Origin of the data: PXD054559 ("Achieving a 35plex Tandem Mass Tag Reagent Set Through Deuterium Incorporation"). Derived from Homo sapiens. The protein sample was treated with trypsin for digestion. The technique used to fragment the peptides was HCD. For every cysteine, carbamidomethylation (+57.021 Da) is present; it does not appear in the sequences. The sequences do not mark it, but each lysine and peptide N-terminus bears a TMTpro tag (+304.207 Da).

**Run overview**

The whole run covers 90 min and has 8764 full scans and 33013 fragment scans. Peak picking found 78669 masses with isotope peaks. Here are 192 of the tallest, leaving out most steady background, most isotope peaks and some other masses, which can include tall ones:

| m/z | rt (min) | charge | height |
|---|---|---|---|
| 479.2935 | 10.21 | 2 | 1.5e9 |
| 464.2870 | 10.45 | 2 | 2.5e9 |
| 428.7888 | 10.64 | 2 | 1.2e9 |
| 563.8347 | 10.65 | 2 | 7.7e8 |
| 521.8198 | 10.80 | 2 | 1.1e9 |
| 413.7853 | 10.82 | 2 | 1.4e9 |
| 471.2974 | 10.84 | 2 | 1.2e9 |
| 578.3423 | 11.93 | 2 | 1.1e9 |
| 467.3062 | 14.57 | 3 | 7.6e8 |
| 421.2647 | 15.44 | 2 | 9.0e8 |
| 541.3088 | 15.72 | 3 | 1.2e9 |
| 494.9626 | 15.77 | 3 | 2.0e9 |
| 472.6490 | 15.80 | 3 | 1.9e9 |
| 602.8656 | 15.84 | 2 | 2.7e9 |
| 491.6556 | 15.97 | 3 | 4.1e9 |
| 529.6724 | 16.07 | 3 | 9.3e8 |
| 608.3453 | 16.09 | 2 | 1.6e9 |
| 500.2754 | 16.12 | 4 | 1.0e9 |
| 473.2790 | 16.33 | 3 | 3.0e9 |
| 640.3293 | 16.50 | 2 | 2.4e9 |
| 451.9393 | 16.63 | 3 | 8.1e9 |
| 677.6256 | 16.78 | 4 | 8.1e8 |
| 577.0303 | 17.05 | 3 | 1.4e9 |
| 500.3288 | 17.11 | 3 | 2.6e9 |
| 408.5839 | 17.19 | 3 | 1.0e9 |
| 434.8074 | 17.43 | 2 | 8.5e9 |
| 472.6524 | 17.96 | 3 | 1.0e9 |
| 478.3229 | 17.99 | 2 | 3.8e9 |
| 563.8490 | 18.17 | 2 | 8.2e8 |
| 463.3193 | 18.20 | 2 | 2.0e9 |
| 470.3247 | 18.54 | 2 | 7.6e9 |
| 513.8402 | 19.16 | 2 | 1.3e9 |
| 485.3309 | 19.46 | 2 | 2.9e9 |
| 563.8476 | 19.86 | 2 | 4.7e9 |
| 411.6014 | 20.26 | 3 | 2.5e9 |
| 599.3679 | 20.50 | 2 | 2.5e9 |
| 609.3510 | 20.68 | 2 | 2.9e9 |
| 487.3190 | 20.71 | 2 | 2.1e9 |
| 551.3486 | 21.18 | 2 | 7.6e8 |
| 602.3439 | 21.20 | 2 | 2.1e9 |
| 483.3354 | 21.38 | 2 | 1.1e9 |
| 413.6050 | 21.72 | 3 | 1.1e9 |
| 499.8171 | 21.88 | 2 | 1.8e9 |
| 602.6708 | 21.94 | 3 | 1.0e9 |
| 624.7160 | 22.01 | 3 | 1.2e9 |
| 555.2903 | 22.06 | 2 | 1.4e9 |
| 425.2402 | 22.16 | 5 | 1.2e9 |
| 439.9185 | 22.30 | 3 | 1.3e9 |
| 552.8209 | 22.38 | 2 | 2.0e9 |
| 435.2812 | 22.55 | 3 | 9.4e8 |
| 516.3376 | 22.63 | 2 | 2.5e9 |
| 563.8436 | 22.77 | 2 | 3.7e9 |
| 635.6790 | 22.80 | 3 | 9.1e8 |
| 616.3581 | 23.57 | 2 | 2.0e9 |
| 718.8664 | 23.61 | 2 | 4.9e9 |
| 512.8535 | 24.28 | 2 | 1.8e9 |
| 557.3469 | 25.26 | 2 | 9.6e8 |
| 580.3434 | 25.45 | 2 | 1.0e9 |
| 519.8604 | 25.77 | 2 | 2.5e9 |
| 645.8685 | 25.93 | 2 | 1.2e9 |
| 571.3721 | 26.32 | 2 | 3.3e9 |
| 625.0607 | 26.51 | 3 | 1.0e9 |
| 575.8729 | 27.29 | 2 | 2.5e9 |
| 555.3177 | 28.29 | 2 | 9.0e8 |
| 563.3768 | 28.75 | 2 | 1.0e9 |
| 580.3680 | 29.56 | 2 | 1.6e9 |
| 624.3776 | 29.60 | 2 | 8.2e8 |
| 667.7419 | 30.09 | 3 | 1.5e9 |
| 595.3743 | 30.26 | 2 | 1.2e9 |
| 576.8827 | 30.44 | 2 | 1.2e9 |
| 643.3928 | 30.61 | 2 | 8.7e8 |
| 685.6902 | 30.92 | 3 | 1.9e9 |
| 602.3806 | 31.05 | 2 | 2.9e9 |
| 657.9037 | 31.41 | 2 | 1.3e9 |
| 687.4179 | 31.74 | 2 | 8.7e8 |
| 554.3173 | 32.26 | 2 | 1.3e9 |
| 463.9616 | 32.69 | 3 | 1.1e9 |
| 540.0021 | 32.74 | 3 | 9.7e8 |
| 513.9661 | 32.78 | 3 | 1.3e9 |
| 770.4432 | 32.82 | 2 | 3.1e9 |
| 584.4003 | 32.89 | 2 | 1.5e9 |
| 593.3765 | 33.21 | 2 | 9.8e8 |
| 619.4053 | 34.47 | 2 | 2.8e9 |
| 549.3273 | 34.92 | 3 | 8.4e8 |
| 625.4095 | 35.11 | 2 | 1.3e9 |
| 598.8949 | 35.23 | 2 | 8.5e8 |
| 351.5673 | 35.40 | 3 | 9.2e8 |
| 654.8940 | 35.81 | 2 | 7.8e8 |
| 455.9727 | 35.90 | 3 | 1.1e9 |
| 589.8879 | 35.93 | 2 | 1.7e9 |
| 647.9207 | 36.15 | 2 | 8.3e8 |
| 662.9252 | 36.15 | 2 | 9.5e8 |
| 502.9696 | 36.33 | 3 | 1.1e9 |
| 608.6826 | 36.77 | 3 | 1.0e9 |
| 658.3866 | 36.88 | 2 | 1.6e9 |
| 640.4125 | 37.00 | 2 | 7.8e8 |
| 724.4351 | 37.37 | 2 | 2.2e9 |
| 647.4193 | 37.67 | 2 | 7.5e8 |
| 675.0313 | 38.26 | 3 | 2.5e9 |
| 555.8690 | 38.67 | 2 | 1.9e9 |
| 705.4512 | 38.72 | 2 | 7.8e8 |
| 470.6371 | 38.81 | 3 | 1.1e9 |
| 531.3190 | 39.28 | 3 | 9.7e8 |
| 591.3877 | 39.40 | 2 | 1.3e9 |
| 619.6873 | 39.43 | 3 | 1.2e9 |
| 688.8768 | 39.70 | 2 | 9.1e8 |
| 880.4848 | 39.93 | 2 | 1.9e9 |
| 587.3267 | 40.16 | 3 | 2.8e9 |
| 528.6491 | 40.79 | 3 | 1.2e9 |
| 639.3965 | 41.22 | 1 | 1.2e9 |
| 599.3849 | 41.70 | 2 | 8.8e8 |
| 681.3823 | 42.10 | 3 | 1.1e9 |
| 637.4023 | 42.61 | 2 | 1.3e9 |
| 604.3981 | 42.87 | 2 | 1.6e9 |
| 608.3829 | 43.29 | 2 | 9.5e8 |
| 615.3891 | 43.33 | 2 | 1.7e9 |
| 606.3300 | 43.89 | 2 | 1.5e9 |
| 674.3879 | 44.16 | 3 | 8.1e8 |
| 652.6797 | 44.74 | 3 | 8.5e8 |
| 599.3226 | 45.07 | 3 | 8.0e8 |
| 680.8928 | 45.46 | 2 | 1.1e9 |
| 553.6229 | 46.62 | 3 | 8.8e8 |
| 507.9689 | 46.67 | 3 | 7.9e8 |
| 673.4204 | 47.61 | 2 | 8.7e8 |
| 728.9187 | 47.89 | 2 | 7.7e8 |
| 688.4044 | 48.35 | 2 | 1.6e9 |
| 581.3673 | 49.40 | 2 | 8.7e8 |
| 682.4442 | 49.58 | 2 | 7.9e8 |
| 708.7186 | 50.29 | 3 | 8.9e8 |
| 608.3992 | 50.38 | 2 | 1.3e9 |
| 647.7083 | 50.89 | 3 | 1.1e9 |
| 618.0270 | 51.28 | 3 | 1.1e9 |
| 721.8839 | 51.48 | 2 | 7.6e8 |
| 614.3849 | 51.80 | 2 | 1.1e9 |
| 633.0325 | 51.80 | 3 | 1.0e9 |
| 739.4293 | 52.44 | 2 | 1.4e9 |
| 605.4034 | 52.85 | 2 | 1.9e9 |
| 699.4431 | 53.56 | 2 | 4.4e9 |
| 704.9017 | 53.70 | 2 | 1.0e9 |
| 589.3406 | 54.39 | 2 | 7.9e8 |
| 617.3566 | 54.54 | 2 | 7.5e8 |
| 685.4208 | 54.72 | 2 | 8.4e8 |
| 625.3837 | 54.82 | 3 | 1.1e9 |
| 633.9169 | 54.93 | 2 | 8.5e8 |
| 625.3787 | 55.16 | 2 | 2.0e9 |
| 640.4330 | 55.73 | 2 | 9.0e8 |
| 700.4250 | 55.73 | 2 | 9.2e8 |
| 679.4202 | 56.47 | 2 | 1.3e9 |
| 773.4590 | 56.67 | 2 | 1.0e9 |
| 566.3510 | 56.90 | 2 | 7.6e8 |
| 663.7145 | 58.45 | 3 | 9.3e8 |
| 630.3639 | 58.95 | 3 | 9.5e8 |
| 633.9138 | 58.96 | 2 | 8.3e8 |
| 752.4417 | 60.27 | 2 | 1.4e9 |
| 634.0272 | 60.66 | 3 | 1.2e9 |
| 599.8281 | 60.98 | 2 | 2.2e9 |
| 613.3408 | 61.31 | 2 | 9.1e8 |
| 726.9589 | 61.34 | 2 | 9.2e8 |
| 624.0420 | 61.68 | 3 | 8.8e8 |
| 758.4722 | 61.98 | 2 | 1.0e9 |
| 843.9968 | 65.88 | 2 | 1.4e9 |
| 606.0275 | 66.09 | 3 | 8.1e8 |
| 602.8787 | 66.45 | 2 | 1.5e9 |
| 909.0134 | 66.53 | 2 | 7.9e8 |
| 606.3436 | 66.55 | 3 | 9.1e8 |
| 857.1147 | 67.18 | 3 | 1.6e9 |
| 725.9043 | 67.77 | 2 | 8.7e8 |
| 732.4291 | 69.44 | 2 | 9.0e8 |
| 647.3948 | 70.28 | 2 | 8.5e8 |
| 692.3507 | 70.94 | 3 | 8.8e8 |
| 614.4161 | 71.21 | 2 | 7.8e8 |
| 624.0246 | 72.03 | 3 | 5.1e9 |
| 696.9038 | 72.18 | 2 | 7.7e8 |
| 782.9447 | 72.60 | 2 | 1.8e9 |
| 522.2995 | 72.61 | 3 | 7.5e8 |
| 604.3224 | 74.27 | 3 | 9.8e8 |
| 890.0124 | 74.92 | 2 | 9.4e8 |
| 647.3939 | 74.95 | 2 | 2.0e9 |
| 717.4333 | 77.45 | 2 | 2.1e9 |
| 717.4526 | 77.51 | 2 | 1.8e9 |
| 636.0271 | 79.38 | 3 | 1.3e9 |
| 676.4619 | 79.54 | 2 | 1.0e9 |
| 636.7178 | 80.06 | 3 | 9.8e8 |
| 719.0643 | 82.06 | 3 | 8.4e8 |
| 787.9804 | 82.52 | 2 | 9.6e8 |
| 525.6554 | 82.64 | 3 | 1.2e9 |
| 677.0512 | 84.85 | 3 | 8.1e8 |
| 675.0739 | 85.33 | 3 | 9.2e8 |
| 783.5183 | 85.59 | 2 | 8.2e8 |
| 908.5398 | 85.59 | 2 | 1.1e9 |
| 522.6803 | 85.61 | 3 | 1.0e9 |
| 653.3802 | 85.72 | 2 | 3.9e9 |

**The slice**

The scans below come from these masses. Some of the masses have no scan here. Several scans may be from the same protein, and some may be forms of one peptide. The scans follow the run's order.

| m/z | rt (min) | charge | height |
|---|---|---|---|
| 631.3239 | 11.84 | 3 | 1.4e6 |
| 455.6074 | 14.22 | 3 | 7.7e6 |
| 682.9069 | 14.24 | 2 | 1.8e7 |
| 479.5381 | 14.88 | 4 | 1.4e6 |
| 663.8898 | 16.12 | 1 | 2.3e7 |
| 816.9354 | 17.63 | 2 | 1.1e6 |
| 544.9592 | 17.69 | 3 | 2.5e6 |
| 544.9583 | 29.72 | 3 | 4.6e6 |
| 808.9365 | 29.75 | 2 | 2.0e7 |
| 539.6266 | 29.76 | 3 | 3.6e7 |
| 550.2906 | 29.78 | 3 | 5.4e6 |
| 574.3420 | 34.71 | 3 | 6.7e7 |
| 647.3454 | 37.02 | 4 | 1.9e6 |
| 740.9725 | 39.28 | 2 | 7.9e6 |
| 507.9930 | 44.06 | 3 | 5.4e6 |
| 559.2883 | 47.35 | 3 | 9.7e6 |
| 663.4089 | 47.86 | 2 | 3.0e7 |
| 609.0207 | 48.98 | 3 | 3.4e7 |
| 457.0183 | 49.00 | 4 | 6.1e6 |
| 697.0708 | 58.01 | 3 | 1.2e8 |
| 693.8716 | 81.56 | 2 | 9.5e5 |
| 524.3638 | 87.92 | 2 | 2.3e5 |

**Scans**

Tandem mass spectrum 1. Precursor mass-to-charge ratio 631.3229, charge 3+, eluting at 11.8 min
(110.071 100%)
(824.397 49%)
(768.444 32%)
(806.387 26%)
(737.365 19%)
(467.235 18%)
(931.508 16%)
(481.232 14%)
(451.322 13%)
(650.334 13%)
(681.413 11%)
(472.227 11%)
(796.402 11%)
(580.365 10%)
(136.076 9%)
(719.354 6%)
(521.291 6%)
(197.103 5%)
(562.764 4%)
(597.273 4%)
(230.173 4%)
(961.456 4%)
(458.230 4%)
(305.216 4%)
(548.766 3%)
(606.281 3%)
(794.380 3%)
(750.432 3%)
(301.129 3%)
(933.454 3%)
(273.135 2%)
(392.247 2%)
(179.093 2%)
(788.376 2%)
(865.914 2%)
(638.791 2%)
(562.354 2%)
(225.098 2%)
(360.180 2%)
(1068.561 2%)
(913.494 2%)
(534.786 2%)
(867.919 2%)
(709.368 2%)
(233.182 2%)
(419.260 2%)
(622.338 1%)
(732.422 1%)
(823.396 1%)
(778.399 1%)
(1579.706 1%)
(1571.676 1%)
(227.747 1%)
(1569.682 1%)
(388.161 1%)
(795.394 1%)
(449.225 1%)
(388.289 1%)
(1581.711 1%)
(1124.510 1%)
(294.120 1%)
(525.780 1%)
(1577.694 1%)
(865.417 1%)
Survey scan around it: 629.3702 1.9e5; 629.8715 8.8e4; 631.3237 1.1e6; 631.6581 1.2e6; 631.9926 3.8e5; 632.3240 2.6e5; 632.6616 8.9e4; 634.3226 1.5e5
Peptide: SEESSHYSTEK (firm)
From: Double-stranded RNA-specific adenosine deaminase (ADAR, P55265)
Fragment ions: imm H (110.07), imm Y (136.08), int. SH-CO (197.10), int. SH (225.10), int. HY-CO (273.14), int. HY (301.13), intact tag (305.22), int. SHY (388.16), b(1) (392.25), y(1) (451.32), b(6)-H2O++ (472.23), b(6)++ (481.23), b(2) (521.29), y(6)-H2O++ (525.78), y(6)++ (534.79), y(2)-H2O (562.35), b(7)++ (562.76), y(2) (580.37), b(8)-H2O++ (597.27), b(8)++ (606.28), a(3) (622.34), b(3) (650.33), y(3) (681.41), a(4) (709.37), b(4)-H2O (719.35), b(4) (737.37), y(4)-H2O (750.43), y(4) (768.44), a(5) (796.40), b(5)-H2O (806.39), b(5) (824.40), y(5)-H2O (913.49), y(5) (931.51), b(6) (961.46), y(6) (1068.56)

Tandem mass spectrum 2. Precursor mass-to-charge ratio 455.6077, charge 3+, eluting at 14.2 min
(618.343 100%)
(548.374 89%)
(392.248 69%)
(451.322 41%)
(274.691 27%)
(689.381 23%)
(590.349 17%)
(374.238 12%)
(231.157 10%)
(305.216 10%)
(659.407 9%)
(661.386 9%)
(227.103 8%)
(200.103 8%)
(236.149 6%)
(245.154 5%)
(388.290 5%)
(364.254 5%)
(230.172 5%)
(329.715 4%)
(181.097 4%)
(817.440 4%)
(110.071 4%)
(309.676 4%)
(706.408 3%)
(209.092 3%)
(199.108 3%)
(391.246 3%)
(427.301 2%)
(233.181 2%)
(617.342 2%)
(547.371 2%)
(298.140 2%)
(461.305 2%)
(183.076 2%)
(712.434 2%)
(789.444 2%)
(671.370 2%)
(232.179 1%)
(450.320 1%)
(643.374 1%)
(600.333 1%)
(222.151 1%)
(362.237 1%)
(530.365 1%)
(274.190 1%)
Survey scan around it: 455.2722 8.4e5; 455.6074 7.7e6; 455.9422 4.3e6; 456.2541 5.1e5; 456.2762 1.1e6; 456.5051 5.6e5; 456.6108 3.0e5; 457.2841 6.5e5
Peptide: SPEAQPK (firm)
From: Double-stranded RNA-specific adenosine deaminase (ADAR, P55265)
Fragment ions: int. PE-CO (199.11), int. AQ (200.10), int. PE-H2O (209.09), int. PE (227.10), y(2)++ (274.69), int. PEA (298.14), intact tag (305.22), a(1) (364.25), y(4)++ (374.24), b(1) (392.25), y(1) (451.32), a(2) (461.31), y(2)-H2O (530.37), y(2) (548.37), a(3) (590.35), b(3)-H2O (600.33), b(3) (618.34), y(3)-NH3 (659.41), a(4) (661.39), b(4)-H2O (671.37), b(4) (689.38), a(5) (789.44), b(5) (817.44)

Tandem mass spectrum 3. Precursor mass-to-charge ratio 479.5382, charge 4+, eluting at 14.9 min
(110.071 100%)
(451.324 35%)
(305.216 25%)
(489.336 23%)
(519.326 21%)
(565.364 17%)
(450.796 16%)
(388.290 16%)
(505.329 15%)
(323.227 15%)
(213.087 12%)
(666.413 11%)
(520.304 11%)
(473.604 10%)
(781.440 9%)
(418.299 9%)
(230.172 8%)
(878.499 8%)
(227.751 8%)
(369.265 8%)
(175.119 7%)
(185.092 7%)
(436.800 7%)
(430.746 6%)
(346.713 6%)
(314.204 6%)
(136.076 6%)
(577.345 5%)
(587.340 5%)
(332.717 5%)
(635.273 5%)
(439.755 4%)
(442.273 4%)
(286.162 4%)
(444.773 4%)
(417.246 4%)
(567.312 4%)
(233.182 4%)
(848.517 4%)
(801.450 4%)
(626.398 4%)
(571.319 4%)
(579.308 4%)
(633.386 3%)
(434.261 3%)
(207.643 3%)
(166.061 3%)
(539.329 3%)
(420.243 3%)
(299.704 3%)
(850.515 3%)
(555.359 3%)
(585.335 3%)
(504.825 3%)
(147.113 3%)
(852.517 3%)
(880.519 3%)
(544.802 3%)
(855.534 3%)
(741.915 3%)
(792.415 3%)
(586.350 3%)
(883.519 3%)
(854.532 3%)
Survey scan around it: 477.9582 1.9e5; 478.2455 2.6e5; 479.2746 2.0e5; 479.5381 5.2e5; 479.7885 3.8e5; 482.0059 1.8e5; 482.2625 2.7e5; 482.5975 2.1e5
Peptide: KYHPDTNK (firm)
From: DnaJ homolog subfamily A member 3, mitochondrial (DNAJA3, Q96EY1)
Fragment ions: imm H (110.07), imm Y (136.08), int. PD-CO (185.09), int. PD (213.09), intact tag (305.22), b(1)++ (369.27), b(5)+++ (417.25), y(5)-H2O++ (430.75), y(5)++ (439.76), b(2)++ (450.80), y(1) (451.32), b(3)++ (519.33), y(2) (565.36), y(3) (666.41), y(4) (781.44), y(5) (878.50)

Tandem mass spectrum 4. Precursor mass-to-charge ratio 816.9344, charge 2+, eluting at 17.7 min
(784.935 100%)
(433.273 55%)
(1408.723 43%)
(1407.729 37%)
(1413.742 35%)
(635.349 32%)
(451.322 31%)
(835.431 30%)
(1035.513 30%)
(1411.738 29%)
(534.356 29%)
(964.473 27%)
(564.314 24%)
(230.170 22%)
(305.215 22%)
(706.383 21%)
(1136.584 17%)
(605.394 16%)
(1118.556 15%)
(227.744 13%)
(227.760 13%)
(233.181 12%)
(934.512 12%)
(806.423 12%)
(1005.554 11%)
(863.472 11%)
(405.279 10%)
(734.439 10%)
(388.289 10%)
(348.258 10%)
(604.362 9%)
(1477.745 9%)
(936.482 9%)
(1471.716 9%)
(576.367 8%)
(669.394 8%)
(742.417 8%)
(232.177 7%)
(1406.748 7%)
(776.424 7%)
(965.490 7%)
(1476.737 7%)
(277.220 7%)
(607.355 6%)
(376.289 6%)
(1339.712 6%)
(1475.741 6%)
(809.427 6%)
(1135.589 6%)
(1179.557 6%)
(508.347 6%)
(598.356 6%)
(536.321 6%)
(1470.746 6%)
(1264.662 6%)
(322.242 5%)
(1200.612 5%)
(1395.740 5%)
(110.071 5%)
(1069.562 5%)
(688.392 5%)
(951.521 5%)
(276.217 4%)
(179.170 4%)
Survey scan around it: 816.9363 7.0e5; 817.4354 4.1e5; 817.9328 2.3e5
Peptide: QMAAEEAM(+15.99)K (firm)
From: Double-stranded RNA-specific adenosine deaminase (ADAR, P55265)
Fragment ions: intact tag (305.22), a(1) (405.28), b(1) (433.27), y(1) (451.32), y(2)-CH4SO (534.36), a(2) (536.32), b(2) (564.31), y(2) (598.36), y(3)-CH4SO (605.39), a(3) (607.36), b(3) (635.35), y(3) (669.39), b(4) (706.38), y(4)-CH4SO (734.44), precursor-CH4SO++ (784.94), b(5) (835.43), y(6)-CH4SO (934.51), a(6) (936.48), b(6) (964.47), y(7)-CH4SO (1005.55), b(7) (1035.51), y(7) (1069.56), b(8)-CH4SO (1118.56)

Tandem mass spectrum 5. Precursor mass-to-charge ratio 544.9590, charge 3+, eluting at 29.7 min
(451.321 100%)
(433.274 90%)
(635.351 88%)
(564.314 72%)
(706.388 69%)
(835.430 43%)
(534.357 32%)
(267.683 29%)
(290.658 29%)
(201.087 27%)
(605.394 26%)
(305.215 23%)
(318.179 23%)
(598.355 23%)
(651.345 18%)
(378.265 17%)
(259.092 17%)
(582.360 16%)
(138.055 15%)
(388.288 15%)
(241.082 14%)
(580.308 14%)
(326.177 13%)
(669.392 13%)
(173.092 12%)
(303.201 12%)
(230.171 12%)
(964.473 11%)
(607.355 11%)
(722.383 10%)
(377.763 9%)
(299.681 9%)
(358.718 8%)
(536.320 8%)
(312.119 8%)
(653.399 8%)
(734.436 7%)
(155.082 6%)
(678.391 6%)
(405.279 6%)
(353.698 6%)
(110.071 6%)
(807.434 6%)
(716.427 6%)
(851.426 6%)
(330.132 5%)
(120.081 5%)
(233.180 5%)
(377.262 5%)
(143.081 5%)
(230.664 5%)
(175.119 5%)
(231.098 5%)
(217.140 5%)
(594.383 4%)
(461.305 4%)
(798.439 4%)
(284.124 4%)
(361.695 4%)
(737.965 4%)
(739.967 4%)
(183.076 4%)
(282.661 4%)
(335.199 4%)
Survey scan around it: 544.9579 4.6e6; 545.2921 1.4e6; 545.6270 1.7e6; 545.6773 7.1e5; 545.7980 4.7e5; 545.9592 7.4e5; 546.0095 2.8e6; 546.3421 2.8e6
Same neutral mass as scan 4, at another charge, but 12 min later. Shared peaks include scan 4's b(2), b(3), b(4), b(5), b(6), y(1), y(2) and y(3).
Peptide: QMAAEEAM(+15.99)K (firm)
From: Double-stranded RNA-specific adenosine deaminase (ADAR, P55265)
Fragment ions: int. AA (143.08), int. AE-CO (173.09), int. AE-H2O (183.08), int. AE (201.09), int. EE-CO (231.10), int. EE-H2O (241.08), int. EE (259.09), y(2)-CH4SO++ (267.68), y(2)++ (299.68), y(3)-CH4SO++ (303.20), intact tag (305.22), int. AEE-H2O (312.12), int. AEE (330.13), y(3)++ (335.20), a(1) (405.28), b(1) (433.27), y(1) (451.32), y(2)-CH4SO (534.36), a(2) (536.32), b(2) (564.31), y(2) (598.36), y(3)-CH4SO (605.39), a(3) (607.36), b(3) (635.35), y(3) (669.39), a(4) (678.39), b(4) (706.39), y(4)-CH4SO (734.44), y(4) (798.44), a(5) (807.43), b(5) (835.43), b(6) (964.47)

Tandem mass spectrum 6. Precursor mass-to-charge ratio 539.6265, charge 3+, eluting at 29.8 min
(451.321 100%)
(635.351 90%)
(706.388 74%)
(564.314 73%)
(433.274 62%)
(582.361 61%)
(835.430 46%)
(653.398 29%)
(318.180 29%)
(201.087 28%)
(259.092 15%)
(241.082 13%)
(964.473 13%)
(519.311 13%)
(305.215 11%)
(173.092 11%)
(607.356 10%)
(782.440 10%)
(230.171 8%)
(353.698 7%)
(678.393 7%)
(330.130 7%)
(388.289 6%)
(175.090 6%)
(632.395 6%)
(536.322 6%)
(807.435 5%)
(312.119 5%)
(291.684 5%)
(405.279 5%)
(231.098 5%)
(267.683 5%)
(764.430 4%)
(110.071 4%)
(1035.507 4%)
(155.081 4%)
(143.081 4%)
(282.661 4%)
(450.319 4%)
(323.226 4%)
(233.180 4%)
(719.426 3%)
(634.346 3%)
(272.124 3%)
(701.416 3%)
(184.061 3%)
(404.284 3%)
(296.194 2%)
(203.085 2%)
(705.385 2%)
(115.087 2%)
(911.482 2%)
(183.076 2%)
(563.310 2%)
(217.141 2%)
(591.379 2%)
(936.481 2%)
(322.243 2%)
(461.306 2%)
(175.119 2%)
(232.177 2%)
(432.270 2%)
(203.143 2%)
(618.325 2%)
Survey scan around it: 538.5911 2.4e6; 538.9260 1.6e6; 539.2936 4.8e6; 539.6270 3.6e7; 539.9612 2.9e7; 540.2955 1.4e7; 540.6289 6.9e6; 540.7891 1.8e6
Relative to scan 4, this peptide measures about 16.00 Da lighter. Recurring here: that scan's b(1), b(2), b(3), b(4), b(5), b(6), b(7) and y(1). Shifted by that mass: that scan's y(2) to 582.36, y(3) to 653.40.
Peptide: QMAAEEAMK (firm)
From: Double-stranded RNA-specific adenosine deaminase (ADAR, P55265)
Fragment ions: int. AA-CO (115.09), int. AA (143.08), int. AE-CO (173.09), int. MA-CO (175.09), int. AE-H2O (183.08), int. AE (201.09), int. MA (203.09), int. EE-CO (231.10), int. EE-H2O (241.08), int. EE (259.09), int. AAE (272.12), y(2)++ (291.68), intact tag (305.22), int. AEE-H2O (312.12), int. AEE (330.13), a(1) (405.28), b(1) (433.27), y(1) (451.32), a(2) (536.32), b(2) (564.31), y(2) (582.36), a(3) (607.36), b(3)-NH3 (618.33), b(3) (635.35), y(3) (653.40), a(4) (678.39), b(4) (706.39), y(4)-H2O (764.43), y(4) (782.44), a(5) (807.44), b(5) (835.43), y(5) (911.48), a(6) (936.48), b(6) (964.47), b(7) (1035.51)

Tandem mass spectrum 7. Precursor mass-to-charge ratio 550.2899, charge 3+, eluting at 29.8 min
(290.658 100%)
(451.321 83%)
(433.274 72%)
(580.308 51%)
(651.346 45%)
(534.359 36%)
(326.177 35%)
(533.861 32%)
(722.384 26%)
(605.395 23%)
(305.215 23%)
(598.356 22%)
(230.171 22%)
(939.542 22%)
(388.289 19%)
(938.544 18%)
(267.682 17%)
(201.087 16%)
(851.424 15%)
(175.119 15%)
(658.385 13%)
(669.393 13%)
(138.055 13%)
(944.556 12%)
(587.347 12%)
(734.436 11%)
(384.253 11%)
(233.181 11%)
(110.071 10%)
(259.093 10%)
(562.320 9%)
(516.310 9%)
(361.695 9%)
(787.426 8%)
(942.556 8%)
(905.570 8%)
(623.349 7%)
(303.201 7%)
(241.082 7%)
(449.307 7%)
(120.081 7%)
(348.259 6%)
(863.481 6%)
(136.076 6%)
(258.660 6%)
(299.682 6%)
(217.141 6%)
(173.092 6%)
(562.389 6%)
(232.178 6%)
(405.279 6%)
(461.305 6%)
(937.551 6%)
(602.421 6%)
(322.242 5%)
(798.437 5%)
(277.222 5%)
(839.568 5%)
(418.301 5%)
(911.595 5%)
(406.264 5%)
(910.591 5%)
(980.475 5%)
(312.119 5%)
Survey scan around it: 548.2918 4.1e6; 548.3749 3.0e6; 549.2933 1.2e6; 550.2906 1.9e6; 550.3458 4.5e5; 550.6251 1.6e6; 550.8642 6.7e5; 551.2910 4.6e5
Relative to scan 5, the neutral mass is about 15.99 Da heavier. Shared peaks include that scan's b(1), y(1), y(2), y(2)++, y(3) and y(4). Shifted by that mass: scan 5's b(2) to 580.31, b(3) to 651.35, b(4) to 722.38, b(5) to 851.42, b(6) to 980.48.
Peptide: QM(+15.99)AAEEAM(+15.99)K (firm)
From: Double-stranded RNA-specific adenosine deaminase (ADAR, P55265)
Fragment ions: y(2)-CH4SO++ (267.68), y(2)++ (299.68), intact tag (305.22), a(1) (405.28), b(1) (433.27), y(1) (451.32), b(2)-CH4SO (516.31), y(2)-CH4SO (534.36), b(2) (580.31), b(3)-CH4SO (587.35), y(2) (598.36), y(3)-CH4SO (605.40), a(3) (623.35), b(3) (651.35), b(4)-CH4SO (658.39), y(3) (669.39), b(4) (722.38), y(4)-CH4SO (734.44), b(5)-CH4SO (787.43), y(4) (798.44), b(5) (851.42), y(5)-CH4SO (863.48), b(6) (980.48)

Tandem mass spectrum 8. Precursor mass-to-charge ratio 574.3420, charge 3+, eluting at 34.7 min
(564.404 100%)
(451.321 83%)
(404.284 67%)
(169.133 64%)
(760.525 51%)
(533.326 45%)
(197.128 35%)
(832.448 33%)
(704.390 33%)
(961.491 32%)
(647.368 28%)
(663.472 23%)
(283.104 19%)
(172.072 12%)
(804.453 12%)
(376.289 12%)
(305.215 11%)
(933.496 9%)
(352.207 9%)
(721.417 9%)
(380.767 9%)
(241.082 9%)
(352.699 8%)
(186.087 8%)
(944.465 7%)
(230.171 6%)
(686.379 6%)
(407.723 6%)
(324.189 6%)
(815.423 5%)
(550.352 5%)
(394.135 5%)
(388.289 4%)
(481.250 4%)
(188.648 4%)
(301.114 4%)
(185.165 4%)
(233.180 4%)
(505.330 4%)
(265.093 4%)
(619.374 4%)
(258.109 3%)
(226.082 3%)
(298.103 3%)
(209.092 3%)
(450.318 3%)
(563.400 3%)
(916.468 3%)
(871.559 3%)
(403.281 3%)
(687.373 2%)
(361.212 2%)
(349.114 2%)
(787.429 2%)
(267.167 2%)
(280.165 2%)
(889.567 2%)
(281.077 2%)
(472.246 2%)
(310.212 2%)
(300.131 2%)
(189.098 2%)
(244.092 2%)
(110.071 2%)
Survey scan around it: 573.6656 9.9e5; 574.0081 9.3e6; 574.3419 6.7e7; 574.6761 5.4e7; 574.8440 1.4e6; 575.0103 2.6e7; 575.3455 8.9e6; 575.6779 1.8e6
Peptide: VENGQEPVIK (firm)
From: Double-stranded RNA-specific adenosine deaminase (ADAR, P55265)
Fragment ions: int. PV-CO (169.13), int. NG (172.07), int. GQ (186.09), int. PV (197.13), int. EN-H2O (226.08), int. EN (244.09), int. QE (258.11), int. ENG-H2O (283.10), int. NGQ (300.13), int. ENG (301.11), intact tag (305.22), int. PVI (310.21), a(1) (376.29), y(4)++ (380.77), b(1) (404.28), y(1) (451.32), a(2) (505.33), b(2) (533.33), y(2) (564.40), a(3) (619.37), b(3) (647.37), y(3) (663.47), b(4)-H2O (686.38), b(4) (704.39), y(4) (760.53), a(5) (804.45), b(5)-NH3 (815.42), b(5) (832.45), y(5)-H2O (871.56), y(5) (889.57), a(6) (933.50), b(6)-NH3 (944.47), b(6) (961.49)

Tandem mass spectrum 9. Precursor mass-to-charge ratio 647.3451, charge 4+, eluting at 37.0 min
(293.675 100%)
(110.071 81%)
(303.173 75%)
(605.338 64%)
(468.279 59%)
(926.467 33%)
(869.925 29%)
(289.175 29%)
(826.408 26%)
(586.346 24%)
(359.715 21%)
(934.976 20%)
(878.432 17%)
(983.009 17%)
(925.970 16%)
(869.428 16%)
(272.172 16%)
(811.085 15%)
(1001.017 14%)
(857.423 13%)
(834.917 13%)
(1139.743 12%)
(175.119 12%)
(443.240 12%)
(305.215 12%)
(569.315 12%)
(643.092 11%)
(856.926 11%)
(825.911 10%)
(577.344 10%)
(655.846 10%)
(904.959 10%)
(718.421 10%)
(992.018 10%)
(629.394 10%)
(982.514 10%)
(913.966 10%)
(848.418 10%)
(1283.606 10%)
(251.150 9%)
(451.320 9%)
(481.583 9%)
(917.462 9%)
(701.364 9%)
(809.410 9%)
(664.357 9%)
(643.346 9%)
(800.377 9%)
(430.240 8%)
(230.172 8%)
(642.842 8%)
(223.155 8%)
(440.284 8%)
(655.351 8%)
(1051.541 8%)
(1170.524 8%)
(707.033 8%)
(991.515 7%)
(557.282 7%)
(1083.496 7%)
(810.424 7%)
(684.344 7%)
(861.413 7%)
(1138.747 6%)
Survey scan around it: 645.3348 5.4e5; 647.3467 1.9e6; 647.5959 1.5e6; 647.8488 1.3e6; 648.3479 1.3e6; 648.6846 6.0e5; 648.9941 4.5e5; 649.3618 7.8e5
Peptide: YHLLSPEDREELVDGTRPR (firm)
From: Kelch-like protein 7 (KLHL7, Q8IXQ5)
Fragment ions: imm H (110.07), y(1) (175.12), int. HL-CO (223.16), int. HL (251.15), y(2) (272.17), y(5)++ (293.68), b(2)++ (303.17), intact tag (305.22), b(3)++ (359.72), a(1) (440.28), y(11)+++ (443.24), b(1) (468.28), y(12)+++ (481.58), y(5)-NH3 (569.32), a(2) (577.34), y(5) (586.35), b(2) (605.34), precursor-H2O++++ (642.84), precursor-NH3++++ (643.09), precursor-NH3++++ M+1 (643.35), y(11)-H2O++ (655.35), y(11)-NH3++ (655.85), y(11)++ (664.36), y(6)-NH3 (684.34), y(6) (701.36), y(18)+++ (707.03), b(3) (718.42), y(14)-H2O++ (825.91), y(14)-NH3++ (826.41), y(14)++ (834.92), y(15)-H2O++ (869.43), y(15)-NH3++ (869.93), y(15)++ (878.43), y(16)-H2O++ (925.97), y(16)-NH3++ (926.47), y(16)++ (934.98), y(17)-H2O++ (982.51), y(17)-NH3++ (983.01), y(17)++ (991.52), b(14)-H2O++ (992.02), b(14)++ (1001.02), y(18)-NH3++ (1051.54)

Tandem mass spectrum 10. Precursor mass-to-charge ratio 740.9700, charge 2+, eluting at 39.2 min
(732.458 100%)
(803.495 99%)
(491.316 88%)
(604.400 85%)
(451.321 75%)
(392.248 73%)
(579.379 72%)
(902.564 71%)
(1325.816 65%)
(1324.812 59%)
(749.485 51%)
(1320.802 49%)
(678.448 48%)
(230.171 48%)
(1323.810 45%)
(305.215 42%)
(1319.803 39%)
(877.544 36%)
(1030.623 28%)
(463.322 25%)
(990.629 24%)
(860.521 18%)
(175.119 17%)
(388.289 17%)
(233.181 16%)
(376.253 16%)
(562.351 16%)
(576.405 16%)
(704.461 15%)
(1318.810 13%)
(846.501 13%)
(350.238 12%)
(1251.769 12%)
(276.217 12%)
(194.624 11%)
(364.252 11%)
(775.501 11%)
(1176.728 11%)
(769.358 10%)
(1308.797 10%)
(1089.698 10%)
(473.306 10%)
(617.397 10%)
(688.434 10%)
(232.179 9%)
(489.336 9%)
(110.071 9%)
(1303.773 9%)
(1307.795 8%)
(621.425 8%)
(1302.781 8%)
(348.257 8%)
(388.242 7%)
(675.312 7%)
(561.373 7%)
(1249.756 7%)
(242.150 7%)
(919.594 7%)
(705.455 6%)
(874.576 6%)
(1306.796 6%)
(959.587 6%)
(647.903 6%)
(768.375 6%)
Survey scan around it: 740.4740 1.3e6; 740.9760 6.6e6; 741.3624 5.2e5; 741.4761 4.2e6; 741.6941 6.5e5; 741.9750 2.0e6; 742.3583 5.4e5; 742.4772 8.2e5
Peptide: SVLQAVQK (tentative); else SVIQAVQK (tentative)
I/L variants: identical fragment masses.
From: Reticulon-1 (RTN1, Q16799) (or a close relative)
Fragment ions for the first candidate: int. LQ (242.15), intact tag (305.22), a(1) (364.25), b(1) (392.25), y(1) (451.32), a(2) (463.32), b(2)-H2O (473.31), b(2) (491.32), y(2)-NH3 (562.35), a(3) (576.41), y(2) (579.38), b(3) (604.40), y(3) (678.45), a(4) (704.46), b(4) (732.46), y(4) (749.49), a(5) (775.50), b(5) (803.50), y(5)-NH3 (860.52), y(5) (877.54), b(6) (902.56), y(6) (990.63), b(7) (1030.62), y(7) (1089.70)

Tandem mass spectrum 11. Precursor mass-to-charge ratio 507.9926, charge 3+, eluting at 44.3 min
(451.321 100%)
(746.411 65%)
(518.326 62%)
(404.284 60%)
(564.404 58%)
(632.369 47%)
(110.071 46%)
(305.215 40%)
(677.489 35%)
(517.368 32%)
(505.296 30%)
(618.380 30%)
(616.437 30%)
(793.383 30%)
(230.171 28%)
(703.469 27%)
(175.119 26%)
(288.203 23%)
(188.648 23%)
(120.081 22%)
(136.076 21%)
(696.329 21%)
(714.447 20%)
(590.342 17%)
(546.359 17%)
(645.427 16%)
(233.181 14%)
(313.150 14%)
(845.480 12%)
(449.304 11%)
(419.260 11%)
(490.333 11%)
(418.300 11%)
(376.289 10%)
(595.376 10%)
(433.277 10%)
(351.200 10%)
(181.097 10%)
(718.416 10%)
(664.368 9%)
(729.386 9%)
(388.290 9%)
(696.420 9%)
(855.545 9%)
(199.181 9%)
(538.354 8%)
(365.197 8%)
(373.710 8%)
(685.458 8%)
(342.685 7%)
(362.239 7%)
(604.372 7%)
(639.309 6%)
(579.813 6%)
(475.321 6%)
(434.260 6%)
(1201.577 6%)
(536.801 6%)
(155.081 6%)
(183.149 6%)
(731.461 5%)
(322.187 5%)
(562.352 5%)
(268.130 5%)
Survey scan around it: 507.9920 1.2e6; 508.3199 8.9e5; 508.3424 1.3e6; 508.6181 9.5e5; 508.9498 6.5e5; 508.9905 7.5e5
Peptide: VNNNVLIK (firm)
From: Lysophospholipase D GDPD1 (GDPD1, Q8N9F7)
Fragment ions: intact tag (305.22), a(1) (376.29), b(1) (404.28), y(1) (451.32), a(2) (490.33), b(2) (518.33), y(2) (564.40), a(3) (604.37), b(3) (632.37), y(3) (677.49), a(4) (718.42), b(4)-NH3 (729.39), b(4) (746.41), b(5) (845.48)

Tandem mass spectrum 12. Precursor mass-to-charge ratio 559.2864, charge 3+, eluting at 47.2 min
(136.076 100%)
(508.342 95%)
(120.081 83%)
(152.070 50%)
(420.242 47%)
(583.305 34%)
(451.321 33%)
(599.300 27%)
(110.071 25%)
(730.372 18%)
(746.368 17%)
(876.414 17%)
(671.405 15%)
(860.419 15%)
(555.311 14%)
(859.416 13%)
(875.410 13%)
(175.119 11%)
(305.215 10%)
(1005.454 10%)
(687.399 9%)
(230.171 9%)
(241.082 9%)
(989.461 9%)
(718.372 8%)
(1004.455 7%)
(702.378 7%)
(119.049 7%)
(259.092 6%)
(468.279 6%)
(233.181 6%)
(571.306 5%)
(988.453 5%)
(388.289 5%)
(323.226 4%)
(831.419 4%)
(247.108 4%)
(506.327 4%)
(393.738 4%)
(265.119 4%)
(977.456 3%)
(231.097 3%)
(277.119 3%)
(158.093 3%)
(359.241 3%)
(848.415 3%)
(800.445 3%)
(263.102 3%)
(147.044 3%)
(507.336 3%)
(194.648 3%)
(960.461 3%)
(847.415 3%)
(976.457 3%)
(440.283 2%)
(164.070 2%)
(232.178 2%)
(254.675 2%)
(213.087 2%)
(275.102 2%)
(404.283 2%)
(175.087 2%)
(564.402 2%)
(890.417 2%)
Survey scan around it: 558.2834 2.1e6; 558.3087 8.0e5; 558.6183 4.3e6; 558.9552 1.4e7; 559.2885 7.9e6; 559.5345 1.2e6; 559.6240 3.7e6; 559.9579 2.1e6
Peptide: no confident match

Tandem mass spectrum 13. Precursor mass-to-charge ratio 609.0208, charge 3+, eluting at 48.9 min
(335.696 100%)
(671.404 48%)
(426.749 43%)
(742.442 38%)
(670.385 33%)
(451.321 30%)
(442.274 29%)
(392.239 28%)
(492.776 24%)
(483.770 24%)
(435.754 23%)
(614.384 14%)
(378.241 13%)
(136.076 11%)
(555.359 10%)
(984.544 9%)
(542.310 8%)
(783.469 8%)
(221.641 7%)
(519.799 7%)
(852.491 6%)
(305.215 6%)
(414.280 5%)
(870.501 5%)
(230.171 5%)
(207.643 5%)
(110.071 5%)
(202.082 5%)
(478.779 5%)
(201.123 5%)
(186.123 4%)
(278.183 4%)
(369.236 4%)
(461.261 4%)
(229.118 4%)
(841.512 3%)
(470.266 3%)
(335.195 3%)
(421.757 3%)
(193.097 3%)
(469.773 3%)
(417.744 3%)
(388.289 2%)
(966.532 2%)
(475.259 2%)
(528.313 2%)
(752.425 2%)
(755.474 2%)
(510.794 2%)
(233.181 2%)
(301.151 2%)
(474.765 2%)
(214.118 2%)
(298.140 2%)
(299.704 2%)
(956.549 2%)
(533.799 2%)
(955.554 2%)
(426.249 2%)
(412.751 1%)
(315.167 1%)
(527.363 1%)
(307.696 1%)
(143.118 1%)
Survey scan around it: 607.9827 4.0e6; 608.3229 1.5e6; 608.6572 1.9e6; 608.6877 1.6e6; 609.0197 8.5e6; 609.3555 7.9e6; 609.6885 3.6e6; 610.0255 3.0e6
Peptide: HLDLSNVAGYK (firm)
From: Protein kinase C and casein kinase substrate in neurons protein 2 (PACSIN2, Q9UNF0)
Fragment ions: imm H (110.07), imm Y (136.08), int. NV-CO (186.12), int. LS (201.12), int. SN (202.08), int. NV (214.12), b(1)++ (221.64), int. LD (229.12), b(2)++ (278.18), int. SNV (301.15), intact tag (305.22), y(2)++ (307.70), int. LSN (315.17), b(3)++ (335.70), b(4)++ (392.24), a(1) (414.28), b(5)-H2O++ (426.75), b(5)++ (435.75), b(1) (442.27), y(1) (451.32), b(6)-H2O++ (483.77), b(6)++ (492.78), a(2) (527.36), b(7)-NH3++ (533.80), b(7)++ (542.31), b(2) (555.36), y(2) (614.38), b(3) (670.39), y(3) (671.40), y(4) (742.44), a(4) (755.47), b(4) (783.47), y(5) (841.51), b(5)-H2O (852.49), b(5) (870.50), y(6) (955.55), a(6) (956.55), b(6)-H2O (966.53), b(6) (984.54)

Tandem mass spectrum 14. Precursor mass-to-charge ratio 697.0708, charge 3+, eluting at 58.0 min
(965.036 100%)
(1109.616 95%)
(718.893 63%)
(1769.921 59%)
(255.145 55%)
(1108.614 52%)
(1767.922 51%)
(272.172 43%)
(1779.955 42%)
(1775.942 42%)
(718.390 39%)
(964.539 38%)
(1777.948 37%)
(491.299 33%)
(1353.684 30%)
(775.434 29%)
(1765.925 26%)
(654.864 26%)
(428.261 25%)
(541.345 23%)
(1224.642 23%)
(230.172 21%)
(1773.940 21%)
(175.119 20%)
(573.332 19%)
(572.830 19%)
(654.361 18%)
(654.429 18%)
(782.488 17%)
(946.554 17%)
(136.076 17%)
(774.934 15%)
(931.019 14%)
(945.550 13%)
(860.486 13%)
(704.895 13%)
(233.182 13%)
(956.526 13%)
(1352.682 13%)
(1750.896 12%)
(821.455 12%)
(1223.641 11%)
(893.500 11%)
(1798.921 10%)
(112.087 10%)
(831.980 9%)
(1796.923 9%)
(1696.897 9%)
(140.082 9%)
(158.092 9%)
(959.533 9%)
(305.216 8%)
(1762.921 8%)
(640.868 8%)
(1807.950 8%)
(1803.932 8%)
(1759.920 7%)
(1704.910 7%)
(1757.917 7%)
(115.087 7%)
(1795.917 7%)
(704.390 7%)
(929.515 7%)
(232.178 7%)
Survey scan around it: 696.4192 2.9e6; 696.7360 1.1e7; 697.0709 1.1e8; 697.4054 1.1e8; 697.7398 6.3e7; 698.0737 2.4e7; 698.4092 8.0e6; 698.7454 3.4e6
Peptide: KEDYYQILGVPR (firm)
From: DnaJ homolog subfamily A member 3, mitochondrial (DNAJA3, Q96EY1)
Fragment ions: imm R-NH3 (112.09), imm Y (136.08), y(1)-NH3 (158.09), y(1) (175.12), y(2)-NH3 (255.15), y(2) (272.17), intact tag (305.22), y(4) (428.26), b(3)++ (491.30), y(5) (541.35), b(4)++ (572.83), b(4)++ M+1 (573.33), b(5)++ (654.36), y(6) (654.43), b(5)++ M+1 (654.86), b(6)++ (718.39), b(6)++ M+1 (718.89), b(7)++ (774.93), y(7) (782.49), y(8) (945.55), y(9) (1108.61), y(10) (1223.64), y(11) (1352.68)

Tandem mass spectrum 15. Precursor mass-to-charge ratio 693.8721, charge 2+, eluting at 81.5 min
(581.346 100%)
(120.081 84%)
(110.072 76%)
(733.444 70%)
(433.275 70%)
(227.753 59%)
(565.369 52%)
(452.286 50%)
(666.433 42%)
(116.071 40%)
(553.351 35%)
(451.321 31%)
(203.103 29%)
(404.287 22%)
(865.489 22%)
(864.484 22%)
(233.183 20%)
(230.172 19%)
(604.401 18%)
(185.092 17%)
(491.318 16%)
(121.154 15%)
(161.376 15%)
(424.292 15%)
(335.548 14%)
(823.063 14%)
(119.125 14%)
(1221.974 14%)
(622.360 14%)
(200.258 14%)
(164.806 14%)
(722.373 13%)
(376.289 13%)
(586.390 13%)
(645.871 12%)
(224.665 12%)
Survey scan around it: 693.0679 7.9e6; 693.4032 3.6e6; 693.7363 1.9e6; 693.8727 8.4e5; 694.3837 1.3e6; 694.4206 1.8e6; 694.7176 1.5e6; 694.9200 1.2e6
Peptide: VSLEMATFSP isolated at M+1 (firm)
From: Zinc finger SWIM domain-containing protein 8 (ZSWIM8, A7E2V4)
Fragment ions: y(1) (116.07), imm F (120.08), y(2)-H2O (185.09), y(2) (203.10), a(1) (376.29), b(1) (404.29), b(2) (491.32), b(3)-H2O (586.39), b(3) (604.40), b(4) (733.44), b(5) (864.48), b(5) M+1 (865.49)

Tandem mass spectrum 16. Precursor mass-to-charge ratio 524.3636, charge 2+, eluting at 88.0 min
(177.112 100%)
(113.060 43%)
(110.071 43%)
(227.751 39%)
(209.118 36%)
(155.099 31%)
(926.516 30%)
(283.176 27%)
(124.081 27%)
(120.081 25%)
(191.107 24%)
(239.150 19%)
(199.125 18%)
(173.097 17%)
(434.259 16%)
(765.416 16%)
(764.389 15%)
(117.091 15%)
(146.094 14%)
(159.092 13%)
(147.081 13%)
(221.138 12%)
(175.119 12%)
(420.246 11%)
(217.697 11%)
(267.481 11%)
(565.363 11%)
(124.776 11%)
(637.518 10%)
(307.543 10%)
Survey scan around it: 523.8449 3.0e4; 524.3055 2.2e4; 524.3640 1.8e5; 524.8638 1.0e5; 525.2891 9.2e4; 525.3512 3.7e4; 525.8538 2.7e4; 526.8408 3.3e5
Peptide: no peptide assigned

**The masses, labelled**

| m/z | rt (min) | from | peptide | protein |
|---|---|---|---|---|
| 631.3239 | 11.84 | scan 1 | SEESSHYSTEK | ADAR |
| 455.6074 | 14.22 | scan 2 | SPEAQPK | ADAR |
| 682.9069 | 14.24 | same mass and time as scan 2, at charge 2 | SPEAQPK | ADAR |
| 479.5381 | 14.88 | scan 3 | KYHPDTNK | DNAJA3 |
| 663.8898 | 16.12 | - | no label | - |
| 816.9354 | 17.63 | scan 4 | QMAAEEAM(+15.99)K | ADAR |
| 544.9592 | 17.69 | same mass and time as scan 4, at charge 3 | QMAAEEAM(+15.99)K | ADAR |
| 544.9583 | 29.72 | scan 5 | QMAAEEAM(+15.99)K | ADAR |
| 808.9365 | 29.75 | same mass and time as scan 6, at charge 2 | QMAAEEAMK | ADAR |
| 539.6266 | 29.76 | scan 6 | QMAAEEAMK | ADAR |
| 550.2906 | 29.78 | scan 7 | QM(+15.99)AAEEAM(+15.99)K | ADAR |
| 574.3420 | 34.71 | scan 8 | VENGQEPVIK | ADAR |
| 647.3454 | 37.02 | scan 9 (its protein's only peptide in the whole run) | YHLLSPEDREELVDGTRPR | KLHL7 (rests on one peptide) |
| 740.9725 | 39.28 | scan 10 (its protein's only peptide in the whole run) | SVLQAVQK (I or L uncertain) | RTN1 (or a close relative) (rests on one peptide) |
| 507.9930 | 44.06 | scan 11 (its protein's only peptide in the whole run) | VNNNVLIK | GDPD1 (rests on one peptide) |
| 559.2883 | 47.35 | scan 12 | no label | - |
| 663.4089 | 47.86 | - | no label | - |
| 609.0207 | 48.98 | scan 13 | HLDLSNVAGYK | PACSIN2 |
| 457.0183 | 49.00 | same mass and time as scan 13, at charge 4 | HLDLSNVAGYK | PACSIN2 |
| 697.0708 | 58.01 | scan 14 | KEDYYQILGVPR | DNAJA3 |
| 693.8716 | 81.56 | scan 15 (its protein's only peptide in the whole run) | VSLEMATFSP isolated at M+1 | ZSWIM8 (rests on one peptide) |
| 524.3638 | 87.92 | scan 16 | no label | - |

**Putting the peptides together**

- Scans 1, 2, 4, 5, 6, 7 and 8: 4 peptides of Double-stranded RNA-specific adenosine deaminase (ADAR, P55265). These scans cover residues 409-418, 581-591, 670-678 and 825-831 of its 1226 residues.
- Scans 3 and 14: 2 peptides of DnaJ homolog subfamily A member 3, mitochondrial (DNAJA3, Q96EY1). These scans cover residues 91-102 and 119-126 of its 480 residues.